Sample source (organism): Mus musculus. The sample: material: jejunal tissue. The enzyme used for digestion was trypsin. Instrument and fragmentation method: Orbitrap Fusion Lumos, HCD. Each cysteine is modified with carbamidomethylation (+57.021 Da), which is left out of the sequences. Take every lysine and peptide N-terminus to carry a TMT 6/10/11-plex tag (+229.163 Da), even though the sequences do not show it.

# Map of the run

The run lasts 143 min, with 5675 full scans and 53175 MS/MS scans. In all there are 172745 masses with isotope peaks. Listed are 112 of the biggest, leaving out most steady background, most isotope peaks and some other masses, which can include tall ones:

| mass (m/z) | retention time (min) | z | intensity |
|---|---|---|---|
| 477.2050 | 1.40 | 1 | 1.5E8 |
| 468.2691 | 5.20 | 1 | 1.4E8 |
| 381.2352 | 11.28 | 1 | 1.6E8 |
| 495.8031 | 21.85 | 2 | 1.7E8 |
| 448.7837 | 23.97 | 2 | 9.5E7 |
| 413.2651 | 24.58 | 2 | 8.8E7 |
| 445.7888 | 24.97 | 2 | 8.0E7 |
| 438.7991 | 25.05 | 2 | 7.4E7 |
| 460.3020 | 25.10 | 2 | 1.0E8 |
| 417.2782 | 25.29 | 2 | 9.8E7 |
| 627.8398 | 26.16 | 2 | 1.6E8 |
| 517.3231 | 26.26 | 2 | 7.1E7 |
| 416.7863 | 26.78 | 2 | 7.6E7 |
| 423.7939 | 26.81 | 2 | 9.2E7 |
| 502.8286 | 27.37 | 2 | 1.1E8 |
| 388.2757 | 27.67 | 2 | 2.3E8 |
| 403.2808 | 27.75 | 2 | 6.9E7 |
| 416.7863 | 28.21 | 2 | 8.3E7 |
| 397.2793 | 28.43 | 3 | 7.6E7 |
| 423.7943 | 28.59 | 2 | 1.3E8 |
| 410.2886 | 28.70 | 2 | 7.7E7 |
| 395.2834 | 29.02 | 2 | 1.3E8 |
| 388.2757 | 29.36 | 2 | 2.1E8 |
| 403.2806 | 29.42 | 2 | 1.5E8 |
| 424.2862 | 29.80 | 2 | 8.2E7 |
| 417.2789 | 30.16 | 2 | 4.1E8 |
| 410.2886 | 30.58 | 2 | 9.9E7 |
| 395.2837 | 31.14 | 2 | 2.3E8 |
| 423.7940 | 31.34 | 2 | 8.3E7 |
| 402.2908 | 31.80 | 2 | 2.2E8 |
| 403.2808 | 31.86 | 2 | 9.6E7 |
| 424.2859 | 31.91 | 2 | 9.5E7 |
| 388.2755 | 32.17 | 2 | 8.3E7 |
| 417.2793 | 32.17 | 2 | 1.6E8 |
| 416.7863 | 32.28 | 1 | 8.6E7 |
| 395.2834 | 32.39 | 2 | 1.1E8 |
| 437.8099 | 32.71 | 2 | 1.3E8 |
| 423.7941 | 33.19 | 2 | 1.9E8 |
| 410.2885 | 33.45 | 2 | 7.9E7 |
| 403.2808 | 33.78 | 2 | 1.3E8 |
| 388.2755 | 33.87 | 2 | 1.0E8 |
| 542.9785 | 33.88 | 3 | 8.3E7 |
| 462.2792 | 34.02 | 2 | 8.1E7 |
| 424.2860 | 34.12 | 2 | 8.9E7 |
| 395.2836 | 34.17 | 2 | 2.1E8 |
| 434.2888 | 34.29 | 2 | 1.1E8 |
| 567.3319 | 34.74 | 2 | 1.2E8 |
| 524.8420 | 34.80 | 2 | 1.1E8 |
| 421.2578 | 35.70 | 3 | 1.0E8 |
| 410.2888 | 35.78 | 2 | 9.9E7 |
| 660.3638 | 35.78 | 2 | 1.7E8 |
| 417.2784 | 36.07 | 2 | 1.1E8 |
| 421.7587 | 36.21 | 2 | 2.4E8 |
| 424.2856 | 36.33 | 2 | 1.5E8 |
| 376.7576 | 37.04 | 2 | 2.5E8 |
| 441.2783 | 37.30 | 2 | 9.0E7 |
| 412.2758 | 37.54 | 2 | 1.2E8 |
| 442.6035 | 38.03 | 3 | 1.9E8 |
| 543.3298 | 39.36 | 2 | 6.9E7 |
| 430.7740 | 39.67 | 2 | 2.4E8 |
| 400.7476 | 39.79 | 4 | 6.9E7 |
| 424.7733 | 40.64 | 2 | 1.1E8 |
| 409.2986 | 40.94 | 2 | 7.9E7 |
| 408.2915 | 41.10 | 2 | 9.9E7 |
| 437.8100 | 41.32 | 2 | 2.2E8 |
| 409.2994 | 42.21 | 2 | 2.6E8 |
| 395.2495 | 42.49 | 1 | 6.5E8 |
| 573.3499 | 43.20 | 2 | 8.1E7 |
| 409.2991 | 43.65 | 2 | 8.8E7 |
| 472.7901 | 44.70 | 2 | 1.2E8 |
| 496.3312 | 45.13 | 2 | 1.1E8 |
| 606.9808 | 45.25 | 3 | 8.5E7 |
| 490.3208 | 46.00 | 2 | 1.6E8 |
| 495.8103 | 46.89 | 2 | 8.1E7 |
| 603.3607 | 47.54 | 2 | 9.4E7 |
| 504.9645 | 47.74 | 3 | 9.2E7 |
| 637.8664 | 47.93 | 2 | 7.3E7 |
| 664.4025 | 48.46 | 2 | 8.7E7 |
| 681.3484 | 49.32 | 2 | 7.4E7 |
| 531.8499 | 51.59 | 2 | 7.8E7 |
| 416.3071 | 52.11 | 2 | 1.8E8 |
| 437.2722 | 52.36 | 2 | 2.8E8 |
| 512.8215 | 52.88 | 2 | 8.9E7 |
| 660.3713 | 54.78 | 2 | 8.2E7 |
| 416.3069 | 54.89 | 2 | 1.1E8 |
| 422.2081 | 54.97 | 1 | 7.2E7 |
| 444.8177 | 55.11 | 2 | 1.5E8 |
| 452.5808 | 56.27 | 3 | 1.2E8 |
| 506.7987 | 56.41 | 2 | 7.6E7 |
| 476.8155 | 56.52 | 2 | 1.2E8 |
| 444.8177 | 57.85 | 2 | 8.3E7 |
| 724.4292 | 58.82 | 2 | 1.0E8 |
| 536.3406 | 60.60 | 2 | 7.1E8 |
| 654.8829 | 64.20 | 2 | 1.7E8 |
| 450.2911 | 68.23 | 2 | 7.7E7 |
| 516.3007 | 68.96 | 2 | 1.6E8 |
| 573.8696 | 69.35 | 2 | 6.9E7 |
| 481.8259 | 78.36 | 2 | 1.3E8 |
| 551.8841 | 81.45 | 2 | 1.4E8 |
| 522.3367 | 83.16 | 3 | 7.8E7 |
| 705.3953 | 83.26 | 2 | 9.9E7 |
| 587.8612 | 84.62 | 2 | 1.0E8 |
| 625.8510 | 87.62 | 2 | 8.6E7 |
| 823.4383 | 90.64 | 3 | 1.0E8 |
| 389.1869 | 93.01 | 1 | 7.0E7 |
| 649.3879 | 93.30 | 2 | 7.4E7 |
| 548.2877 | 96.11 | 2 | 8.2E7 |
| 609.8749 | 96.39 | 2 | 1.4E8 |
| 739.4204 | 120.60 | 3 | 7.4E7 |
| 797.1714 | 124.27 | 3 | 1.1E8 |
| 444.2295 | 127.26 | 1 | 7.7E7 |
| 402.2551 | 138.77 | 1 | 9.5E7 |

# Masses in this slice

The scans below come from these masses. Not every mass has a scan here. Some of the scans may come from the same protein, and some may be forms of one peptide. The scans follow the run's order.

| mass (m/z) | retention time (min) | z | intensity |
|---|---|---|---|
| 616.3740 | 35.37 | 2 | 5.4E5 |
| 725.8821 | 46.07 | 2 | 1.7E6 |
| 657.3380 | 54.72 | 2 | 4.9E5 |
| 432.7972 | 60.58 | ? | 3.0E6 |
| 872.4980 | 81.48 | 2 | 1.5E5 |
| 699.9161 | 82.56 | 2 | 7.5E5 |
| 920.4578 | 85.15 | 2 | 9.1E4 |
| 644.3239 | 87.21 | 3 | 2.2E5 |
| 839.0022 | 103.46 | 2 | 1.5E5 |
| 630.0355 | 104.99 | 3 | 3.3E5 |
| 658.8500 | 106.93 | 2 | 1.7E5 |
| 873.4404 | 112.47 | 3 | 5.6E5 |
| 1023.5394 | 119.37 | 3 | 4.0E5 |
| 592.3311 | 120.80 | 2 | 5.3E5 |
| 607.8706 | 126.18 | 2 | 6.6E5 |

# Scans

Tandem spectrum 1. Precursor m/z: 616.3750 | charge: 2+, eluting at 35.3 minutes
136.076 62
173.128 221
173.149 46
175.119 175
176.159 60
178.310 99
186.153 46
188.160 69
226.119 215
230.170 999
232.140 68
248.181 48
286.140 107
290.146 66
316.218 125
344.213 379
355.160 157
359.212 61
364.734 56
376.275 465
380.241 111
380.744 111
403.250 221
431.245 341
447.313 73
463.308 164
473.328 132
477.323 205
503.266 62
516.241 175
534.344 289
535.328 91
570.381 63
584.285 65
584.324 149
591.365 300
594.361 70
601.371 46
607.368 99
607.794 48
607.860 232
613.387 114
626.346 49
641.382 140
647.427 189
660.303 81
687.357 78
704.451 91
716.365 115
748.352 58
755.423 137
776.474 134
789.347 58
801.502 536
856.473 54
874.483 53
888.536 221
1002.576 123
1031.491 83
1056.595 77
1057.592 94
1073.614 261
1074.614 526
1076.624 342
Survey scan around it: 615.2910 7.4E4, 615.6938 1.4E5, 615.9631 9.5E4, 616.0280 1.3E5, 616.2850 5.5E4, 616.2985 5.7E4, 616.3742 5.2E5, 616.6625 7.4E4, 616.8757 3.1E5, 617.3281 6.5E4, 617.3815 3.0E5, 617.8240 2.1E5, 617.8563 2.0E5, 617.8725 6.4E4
Shortlist:
- NSPINTK (0.99)
What each peak is: 230.170: whole tag | 316.218: a(1) | 344.213: b(1) | 376.275: y(1) | 403.250: a(2) | 431.245: b(2) | 477.323: y(2) | 591.365: y(3) | 607.368: precursor-H2O++ | 607.860: precursor-NH3++ | 613.387: a(4) | 641.382: b(4) | 704.451: y(4) | 755.423: b(5) | 801.502: y(5) | 856.473: b(6) | 888.536: y(6)

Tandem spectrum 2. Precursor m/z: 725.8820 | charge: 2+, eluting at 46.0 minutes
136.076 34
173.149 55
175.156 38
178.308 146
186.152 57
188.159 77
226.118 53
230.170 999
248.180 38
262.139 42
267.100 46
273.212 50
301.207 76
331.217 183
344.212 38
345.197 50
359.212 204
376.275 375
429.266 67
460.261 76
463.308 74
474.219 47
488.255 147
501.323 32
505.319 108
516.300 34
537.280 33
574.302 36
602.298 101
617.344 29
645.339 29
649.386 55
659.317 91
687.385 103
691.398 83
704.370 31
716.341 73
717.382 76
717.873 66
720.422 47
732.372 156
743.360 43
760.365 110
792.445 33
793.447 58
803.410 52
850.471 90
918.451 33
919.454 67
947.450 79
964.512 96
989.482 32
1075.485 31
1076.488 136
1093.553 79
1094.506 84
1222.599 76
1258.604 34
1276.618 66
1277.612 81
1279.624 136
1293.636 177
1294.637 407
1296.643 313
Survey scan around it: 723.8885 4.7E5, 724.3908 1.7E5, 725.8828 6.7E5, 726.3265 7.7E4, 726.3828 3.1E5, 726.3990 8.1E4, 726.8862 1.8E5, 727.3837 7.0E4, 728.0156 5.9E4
Shortlist:
- EENGTWEK (0.99)
What each peak is: 230.170: whole tag | 331.217: a(1) | 359.212: b(1) | 376.275: y(1) | 460.261: a(2) | 488.255: b(2) | 505.319: y(2) | 574.302: a(3) | 602.298: b(3) | 659.317: b(4) | 691.398: y(3) | 732.372: a(5) | 760.365: b(5) | 792.445: y(4) | 1075.485: b(7)

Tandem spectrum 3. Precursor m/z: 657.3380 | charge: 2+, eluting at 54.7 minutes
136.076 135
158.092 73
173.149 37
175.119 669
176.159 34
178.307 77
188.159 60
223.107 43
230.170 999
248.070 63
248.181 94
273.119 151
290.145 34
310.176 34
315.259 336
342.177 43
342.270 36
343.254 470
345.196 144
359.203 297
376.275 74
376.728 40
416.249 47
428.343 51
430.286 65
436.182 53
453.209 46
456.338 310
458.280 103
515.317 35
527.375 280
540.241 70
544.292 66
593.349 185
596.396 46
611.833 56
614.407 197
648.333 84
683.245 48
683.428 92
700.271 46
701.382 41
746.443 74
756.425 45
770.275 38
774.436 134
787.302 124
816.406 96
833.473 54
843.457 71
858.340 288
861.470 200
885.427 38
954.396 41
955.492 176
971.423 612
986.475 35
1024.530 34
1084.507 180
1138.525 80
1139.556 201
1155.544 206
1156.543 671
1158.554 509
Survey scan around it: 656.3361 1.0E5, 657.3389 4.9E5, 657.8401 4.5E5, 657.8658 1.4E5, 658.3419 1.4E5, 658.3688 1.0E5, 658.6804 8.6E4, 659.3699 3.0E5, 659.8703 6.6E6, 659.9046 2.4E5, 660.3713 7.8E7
Shortlist:
- ILASCSYDR (0.99)
What each peak is: 136.076: immonium Y | 158.092: y(1)-NH3 | 175.119: y(1) | 230.170: whole tag | 248.070: SC internal | 273.119: y(2)-NH3 | 290.145: y(2) | 315.259: a(1) | 343.254: b(1) | 428.343: a(2) | 436.182: y(3)-NH3 | 453.209: y(3) | 456.338: b(2) | 527.375: b(3) | 540.241: y(4) | 596.396: b(4)-H2O | 614.407: b(4) | 648.333: precursor-H2O++ | 683.245: y(5)-NH3 | 700.271: y(5) | 746.443: a(5) | 756.425: b(5)-H2O | 770.275: y(6)-NH3 | 774.436: b(5) | 787.302: y(6) | 833.473: a(6) | 843.457: b(6)-H2O | 858.340: y(7) | 861.470: b(6) | 954.396: y(8)-NH3 | 971.423: y(8) | 1024.530: b(7) | 1139.556: b(8)

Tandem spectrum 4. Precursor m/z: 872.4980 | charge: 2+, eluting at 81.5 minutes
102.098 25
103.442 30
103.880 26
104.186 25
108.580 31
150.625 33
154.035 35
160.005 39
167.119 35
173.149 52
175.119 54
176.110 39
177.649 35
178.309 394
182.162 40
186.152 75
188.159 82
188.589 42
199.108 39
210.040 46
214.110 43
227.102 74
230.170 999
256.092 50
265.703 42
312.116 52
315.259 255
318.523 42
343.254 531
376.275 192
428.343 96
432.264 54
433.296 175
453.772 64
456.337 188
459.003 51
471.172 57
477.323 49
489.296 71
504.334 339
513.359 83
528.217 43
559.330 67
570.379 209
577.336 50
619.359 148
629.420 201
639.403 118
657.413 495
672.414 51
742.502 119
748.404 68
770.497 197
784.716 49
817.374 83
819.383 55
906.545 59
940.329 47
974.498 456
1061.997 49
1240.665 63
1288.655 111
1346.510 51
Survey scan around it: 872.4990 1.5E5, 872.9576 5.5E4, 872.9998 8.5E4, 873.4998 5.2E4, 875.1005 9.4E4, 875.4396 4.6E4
Shortlist:
- LIGGSIPEEDAGK (0.99)
What each peak is: 199.108: PE-CO internal | 227.102: PE internal | 230.170: whole tag | 315.259: a(1) | 343.254: b(1) | 376.275: y(1) | 428.343: a(2) | 433.296: y(2) | 456.337: b(2) | 471.172: PEED internal | 504.334: y(3) | 513.359: b(3) | 570.379: b(4) | 619.359: y(4) | 629.420: a(5) | 639.403: b(5)-H2O | 657.413: b(5) | 742.502: a(6) | 748.404: y(5) | 770.497: b(6) | 974.498: y(7) | 1240.665: b(10) | 1288.655: y(11)

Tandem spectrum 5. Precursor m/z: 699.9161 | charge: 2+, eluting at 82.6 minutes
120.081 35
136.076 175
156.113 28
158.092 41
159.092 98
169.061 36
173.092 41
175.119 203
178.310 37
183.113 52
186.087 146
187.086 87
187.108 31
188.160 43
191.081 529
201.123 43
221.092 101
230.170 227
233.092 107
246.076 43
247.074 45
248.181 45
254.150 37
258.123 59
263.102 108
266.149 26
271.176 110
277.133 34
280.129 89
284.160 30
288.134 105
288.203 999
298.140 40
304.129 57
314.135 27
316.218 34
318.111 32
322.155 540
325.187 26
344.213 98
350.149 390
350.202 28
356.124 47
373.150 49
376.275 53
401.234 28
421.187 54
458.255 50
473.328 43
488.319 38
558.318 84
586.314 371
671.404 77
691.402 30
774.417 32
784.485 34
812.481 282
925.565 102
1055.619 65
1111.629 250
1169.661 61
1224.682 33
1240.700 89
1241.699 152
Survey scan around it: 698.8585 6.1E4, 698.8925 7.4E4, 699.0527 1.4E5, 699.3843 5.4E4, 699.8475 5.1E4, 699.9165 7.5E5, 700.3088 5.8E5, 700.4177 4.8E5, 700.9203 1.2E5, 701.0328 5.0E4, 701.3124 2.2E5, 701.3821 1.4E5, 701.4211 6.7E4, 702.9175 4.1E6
Shortlist:
- NGGQILIADLR (0.99)
What each peak is: 158.092: y(1)-NH3 | 175.119: y(1) | 230.170: whole tag | 271.176: y(2)-NH3 | 288.203: y(2) | 316.218: a(1) | 344.213: b(1) | 401.234: b(2) | 458.255: b(3) | 558.318: a(4) | 586.314: b(4) | 691.402: precursor-NH3++ | 784.485: a(6) | 812.481: b(6) | 925.565: b(7) | 1055.619: y(10) | 1111.629: b(9)

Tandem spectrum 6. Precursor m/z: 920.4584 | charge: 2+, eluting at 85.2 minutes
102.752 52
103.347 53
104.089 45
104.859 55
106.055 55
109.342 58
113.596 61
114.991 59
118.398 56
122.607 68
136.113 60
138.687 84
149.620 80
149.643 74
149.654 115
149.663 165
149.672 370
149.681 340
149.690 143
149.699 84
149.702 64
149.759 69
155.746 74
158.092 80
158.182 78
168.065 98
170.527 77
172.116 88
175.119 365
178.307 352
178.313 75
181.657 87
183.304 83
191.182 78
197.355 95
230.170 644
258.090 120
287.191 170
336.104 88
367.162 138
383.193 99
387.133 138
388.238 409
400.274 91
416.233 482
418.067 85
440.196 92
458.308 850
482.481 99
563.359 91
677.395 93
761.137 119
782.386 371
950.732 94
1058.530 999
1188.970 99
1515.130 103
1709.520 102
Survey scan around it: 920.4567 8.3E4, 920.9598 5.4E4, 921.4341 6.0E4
Shortlist:
- GEPGPDPCEVDGLLR (0.80)
- another sequence or form (0.20)
What each peak is: 158.092: y(1)-NH3 | 175.119: y(1) | 230.170: whole tag | 287.191: b(1) | 367.162: PGPD internal | 387.133: PCE internal | 388.238: a(2) | 416.233: b(2) | 458.308: y(4) | 782.386: b(6) | 1058.530: y(9)

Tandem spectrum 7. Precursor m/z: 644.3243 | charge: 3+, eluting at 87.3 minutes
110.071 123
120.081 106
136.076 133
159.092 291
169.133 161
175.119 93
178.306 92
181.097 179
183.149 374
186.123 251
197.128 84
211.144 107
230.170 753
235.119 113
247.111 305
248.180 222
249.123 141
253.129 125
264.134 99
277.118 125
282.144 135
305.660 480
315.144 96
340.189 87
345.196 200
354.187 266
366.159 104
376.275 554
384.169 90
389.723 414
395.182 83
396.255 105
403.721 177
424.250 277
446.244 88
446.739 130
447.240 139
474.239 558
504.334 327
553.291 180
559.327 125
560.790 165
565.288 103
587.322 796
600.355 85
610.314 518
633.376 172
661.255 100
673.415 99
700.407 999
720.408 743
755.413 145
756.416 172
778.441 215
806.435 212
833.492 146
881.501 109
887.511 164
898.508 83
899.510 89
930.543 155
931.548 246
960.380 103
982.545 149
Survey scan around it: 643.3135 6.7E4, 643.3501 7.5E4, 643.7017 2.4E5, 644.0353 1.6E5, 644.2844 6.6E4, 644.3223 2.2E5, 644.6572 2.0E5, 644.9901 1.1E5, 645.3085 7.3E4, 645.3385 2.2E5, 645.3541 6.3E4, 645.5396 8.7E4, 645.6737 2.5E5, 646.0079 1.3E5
Shortlist:
- GHEGPVWQVAWAHPM (0.99)
What each peak is: 110.071: immonium H | 159.092: immonium W | 230.170: whole tag | 247.111: y(2) | 305.660: b(4)++ | 354.187: b(5)++ | 366.159: y(3)-H2O | 384.169: y(3) | 395.182: WAH internal | 396.255: a(2) | 403.721: b(6)++ | 424.250: b(2) | 553.291: b(3) | 560.790: b(8)++ | 610.314: b(4) | 778.441: a(6) | 806.435: b(6)

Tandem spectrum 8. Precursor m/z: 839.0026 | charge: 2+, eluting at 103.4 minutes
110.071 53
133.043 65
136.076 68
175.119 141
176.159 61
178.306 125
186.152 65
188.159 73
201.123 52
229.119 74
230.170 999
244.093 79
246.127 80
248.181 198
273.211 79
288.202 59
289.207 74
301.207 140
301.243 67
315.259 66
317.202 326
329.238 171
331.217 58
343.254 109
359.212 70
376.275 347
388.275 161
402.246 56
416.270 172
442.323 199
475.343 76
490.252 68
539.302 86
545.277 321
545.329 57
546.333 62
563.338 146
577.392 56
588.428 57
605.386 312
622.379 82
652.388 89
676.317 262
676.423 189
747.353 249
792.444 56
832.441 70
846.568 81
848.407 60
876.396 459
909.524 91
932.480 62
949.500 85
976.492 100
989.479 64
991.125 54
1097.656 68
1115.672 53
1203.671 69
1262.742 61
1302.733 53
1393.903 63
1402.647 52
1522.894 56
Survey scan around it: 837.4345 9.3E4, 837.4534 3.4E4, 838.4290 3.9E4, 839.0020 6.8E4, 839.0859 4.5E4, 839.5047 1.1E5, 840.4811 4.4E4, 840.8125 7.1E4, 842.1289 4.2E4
Shortlist:
- SVFGPDGSLLVK (0.99)
What each peak is: 230.170: whole tag | 289.207: a(1) | 317.202: b(1) | 376.275: y(1) | 388.275: a(2) | 416.270: b(2) | 475.343: y(2) | 545.329: b(3)-H2O | 563.338: b(3) | 588.428: y(3) | 832.441: b(6) | 976.492: b(8)

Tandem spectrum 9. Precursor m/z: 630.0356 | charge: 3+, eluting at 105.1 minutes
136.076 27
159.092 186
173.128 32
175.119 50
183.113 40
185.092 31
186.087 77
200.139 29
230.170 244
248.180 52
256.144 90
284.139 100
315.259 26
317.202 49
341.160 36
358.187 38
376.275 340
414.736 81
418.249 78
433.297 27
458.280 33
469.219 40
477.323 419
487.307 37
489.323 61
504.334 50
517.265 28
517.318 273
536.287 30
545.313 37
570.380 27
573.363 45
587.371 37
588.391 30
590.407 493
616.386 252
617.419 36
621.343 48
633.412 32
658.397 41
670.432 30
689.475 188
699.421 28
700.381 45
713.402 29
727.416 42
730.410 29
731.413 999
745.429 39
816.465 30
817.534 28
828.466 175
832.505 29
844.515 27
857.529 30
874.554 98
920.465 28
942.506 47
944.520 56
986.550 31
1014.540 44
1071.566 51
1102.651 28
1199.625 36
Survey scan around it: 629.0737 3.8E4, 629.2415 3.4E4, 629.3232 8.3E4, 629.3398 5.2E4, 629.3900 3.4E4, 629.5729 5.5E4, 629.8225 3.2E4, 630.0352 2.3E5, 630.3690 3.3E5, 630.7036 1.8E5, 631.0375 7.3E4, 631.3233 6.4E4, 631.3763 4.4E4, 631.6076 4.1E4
Shortlist:
- STVVDPWGQVLTK (0.99)
What each peak is: 159.092: immonium W | 186.087: GQ internal | 230.170: whole tag | 256.144: PW-CO internal | 284.139: PW internal | 317.202: b(1) | 341.160: PWG internal | 376.275: y(1) | 418.249: b(2) | 469.219: PWGQ internal | 477.323: y(2) | 489.323: a(3) | 517.318: b(3) | 588.391: a(4) | 590.407: y(3) | 616.386: b(4) | 689.475: y(4) | 713.402: b(5)-H2O | 727.416: y(11)-NH3++ | 731.413: b(5) | 817.534: y(5) | 828.466: b(6) | 857.529: y(6)-NH3 | 874.554: y(6) | 986.550: a(7) | 1014.540: b(7) | 1071.566: b(8) | 1199.625: b(9)

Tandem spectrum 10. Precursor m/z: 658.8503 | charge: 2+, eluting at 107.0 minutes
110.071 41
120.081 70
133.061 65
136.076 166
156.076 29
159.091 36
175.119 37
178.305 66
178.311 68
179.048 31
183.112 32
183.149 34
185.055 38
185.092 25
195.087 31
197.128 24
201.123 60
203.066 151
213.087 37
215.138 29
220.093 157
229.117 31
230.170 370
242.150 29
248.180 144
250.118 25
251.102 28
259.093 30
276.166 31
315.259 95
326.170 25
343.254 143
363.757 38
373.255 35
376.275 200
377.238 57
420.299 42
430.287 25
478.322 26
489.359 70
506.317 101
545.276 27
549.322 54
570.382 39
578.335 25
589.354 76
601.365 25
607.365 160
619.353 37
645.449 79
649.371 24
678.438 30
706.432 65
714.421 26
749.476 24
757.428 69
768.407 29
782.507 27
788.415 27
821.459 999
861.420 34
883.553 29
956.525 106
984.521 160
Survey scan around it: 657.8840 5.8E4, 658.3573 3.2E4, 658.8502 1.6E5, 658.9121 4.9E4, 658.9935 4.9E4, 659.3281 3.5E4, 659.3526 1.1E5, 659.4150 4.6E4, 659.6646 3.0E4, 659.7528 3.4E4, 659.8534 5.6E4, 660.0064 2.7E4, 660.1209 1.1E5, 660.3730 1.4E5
Shortlist:
- LYTVDYLSN (0.99)
What each peak is: 133.061: y(1) | 136.076: immonium Y | 183.112: TV-H2O internal | 201.123: TV internal | 203.066: y(2)-NH3 | 220.093: y(2) | 230.170: whole tag | 315.259: a(1) | 343.254: b(1) | 478.322: a(2) | 506.317: b(2) | 589.354: b(3)-H2O | 607.365: b(3) | 678.438: a(4) | 706.432: b(4) | 821.459: b(5) | 956.525: a(6) | 984.521: b(6)

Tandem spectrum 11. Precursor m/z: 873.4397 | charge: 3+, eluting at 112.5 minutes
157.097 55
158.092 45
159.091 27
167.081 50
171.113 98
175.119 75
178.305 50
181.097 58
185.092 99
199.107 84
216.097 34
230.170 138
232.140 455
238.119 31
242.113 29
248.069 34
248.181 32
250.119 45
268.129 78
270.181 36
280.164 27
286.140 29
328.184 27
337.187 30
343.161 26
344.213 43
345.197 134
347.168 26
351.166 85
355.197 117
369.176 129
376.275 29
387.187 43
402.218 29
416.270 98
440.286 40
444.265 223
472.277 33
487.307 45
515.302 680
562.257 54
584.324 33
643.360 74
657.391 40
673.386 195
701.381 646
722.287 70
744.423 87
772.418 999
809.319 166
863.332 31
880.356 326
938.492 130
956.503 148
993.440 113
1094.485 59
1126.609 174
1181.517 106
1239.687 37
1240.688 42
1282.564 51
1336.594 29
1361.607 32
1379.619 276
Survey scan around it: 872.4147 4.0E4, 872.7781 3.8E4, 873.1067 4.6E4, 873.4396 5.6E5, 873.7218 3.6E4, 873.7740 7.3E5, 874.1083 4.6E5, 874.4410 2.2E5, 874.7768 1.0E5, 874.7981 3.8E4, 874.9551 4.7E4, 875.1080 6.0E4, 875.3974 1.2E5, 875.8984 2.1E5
Shortlist:
- DVAWAPSIGLPTSTIASCSQDGR (0.99)
What each peak is: 157.097: PS-CO internal | 158.092: y(1)-NH3 | 159.091: immonium W | 167.081: PS-H2O internal | 171.113: VA internal | 175.119: y(1) | 181.097: PT-H2O internal | 185.092: PS internal | 199.107: PT internal | 216.097: SQ internal | 230.170: whole tag | 232.140: y(2) | 238.119: y(4)++ | 248.069: SC internal | 268.129: PTS-H2O internal | 286.140: PTS internal | 345.197: b(1) | 347.168: y(3) | 355.197: PSIG internal | 387.187: PTST internal | 416.270: a(2) | 444.265: b(2) | 487.307: a(3) | 515.302: b(3) | 562.257: y(5) | 673.386: a(4) | 701.381: b(4) | 722.287: y(6) | 744.423: a(5) | 772.418: b(5) | 809.319: y(7) | 863.332: y(8)-NH3 | 880.356: y(8) | 938.492: b(7)-H2O | 956.503: b(7) | 993.440: y(9) | 1094.485: y(10) | 1126.609: b(9) | 1181.517: y(11) | 1239.687: b(10) | 1240.688: b(10) 13C | 1282.564: y(12) | 1361.607: y(13)-H2O | 1379.619: y(13)

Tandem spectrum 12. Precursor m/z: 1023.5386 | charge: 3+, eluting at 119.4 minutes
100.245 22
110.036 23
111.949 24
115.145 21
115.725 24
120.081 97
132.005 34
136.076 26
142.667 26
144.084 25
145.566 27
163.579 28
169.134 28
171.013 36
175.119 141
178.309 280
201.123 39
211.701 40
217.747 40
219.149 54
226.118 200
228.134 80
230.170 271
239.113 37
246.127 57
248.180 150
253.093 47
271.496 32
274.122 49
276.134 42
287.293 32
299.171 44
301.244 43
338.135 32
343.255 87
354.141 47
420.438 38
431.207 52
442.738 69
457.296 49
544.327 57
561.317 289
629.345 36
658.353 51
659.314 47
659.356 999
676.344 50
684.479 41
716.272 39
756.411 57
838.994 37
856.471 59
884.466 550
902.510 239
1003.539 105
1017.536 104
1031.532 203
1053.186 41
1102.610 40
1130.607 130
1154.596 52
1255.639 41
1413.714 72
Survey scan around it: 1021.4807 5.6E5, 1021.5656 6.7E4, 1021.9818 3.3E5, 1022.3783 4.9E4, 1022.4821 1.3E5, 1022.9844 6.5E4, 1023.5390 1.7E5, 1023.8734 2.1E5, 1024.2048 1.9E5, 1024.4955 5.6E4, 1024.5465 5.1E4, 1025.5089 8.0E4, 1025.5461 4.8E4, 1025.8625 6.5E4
Shortlist:
- LNSDPQFVLAQNVGTTHDLLDICLR (0.99)
What each peak is: 120.081: immonium F | 175.119: y(1) | 226.118: PQ internal | 230.170: whole tag | 239.113: TH internal | 246.127: IC-CO internal | 253.093: HD internal | 274.122: IC internal | 276.134: QF internal | 343.255: b(1) | 354.141: THD internal | 431.207: y(3)-NH3 | 457.296: b(2) | 544.327: b(3) | 561.317: y(4) | 659.314: y(5)-NH3 | 659.356: b(4) | 676.344: y(5) | 756.411: b(5) | 856.471: a(6) | 884.466: b(6) | 902.510: y(7) | 1003.539: a(7) | 1017.536: y(8) | 1031.532: b(7) | 1102.610: a(8) | 1130.607: b(8) | 1154.596: y(9) | 1255.639: y(10) | 1413.714: y(12)

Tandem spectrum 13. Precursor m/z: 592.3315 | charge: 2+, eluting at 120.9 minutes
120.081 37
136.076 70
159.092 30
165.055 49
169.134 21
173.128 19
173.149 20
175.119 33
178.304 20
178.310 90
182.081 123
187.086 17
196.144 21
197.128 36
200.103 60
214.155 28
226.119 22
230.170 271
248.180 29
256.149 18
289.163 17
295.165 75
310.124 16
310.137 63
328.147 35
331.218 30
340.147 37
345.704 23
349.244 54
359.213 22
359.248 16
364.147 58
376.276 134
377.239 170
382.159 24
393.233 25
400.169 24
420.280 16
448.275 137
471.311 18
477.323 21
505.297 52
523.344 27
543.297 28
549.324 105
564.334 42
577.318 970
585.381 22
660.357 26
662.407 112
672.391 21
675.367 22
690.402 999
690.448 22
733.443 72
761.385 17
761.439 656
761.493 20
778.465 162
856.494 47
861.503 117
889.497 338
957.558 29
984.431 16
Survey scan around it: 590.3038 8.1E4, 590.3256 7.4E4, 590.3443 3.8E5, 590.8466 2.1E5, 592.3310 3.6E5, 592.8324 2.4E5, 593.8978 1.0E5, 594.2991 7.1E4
Shortlist:
- FAELAQIY (0.99)
What each peak is: 120.081: immonium F | 136.076: immonium Y | 182.081: y(1) | 200.103: AQ internal | 230.170: whole tag | 295.165: y(2) | 349.244: a(1) | 377.239: b(1) | 420.280: a(2) | 448.275: b(2) | 549.324: a(3) | 577.318: b(3) | 662.407: a(4) | 672.391: b(4)-H2O | 690.402: b(4) | 733.443: a(5) | 761.439: b(5) | 861.503: a(6) | 889.497: b(6)

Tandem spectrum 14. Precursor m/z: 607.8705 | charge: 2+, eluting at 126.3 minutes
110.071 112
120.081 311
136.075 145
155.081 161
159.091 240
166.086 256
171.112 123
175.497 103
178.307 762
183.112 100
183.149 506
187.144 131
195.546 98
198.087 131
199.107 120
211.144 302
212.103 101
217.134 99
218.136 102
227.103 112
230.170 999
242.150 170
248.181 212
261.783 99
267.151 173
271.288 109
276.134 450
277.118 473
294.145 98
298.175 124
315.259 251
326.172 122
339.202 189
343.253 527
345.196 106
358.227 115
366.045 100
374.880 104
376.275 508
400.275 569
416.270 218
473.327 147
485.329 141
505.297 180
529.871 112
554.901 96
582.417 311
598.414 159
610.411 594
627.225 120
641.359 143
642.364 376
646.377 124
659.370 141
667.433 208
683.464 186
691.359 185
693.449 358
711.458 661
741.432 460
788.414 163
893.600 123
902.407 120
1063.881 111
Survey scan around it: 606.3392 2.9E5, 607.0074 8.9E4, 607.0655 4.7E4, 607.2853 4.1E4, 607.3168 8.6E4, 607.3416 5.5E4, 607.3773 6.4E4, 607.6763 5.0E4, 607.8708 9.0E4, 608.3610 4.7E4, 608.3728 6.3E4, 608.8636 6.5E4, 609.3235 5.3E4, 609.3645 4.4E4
Shortlist:
- IGPITPLQF (0.99)
What each peak is: 120.081: immonium F | 166.086: y(1) | 230.170: whole tag | 276.134: y(2)-H2O | 277.118: y(2)-NH3 | 294.145: y(2) | 315.259: a(1) | 339.202: PLQ internal | 343.253: b(1) | 400.275: b(2) | 582.417: a(4) | 610.411: b(4) | 683.464: a(5) | 693.449: b(5)-H2O | 711.458: b(5)

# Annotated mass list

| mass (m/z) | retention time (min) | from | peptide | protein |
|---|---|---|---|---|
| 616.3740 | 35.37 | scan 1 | NSPINTK | Arpc5l |
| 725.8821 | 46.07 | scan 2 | EENGTWEK | Sec13 |
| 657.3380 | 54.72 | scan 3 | ILASCSYDR | Sec13 |
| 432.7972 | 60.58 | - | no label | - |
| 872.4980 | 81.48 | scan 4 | LIGGSIPEEDAGK | Nit2 |
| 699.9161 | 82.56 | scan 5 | NGGQILIADLR | Sec13 |
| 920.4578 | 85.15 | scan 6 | GEPGPDPCEVDGLLR (uncertain) | Arpc5l, if the peptide is right |
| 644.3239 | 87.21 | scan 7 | GHEGPVWQVAWAHPM | Sec13 |
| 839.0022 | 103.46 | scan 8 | SVFGPDGSLLVK | Nit2 |
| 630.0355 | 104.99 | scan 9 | STVVDPWGQVLTK | Nit2 |
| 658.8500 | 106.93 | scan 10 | LYTVDYLSN | Blmh |
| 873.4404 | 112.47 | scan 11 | DVAWAPSIGLPTSTIASCSQDGR | Sec13 |
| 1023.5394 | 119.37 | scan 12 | LNSDPQFVLAQNVGTTHDLLDICLR | Blmh |
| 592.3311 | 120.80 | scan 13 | FAELAQIY | Nit2 |
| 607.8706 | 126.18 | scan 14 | IGPITPLQF | Blmh |

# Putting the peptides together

- Scans 2, 3, 5, 7 and 11: 5 peptides of Protein SEC13 homolog (Sec13, Q9D1M0). These scans cover residues 44-69, 73-81, 88-95 and 217-239 of its 322 residues.
- Scans 4, 8, 9 and 13: 4 peptides of Omega-amidase NIT2 (Nit2, Q9JHW2). These scans cover residues 80-92, 98-109, 158-165 and 222-234 of its 276 residues.
- Scans 10, 12 and 14: 3 peptides of Bleomycin hydrolase (Blmh, Q8R016). These scans cover residues 18-42, 245-253 and 283-291 of its 455 residues.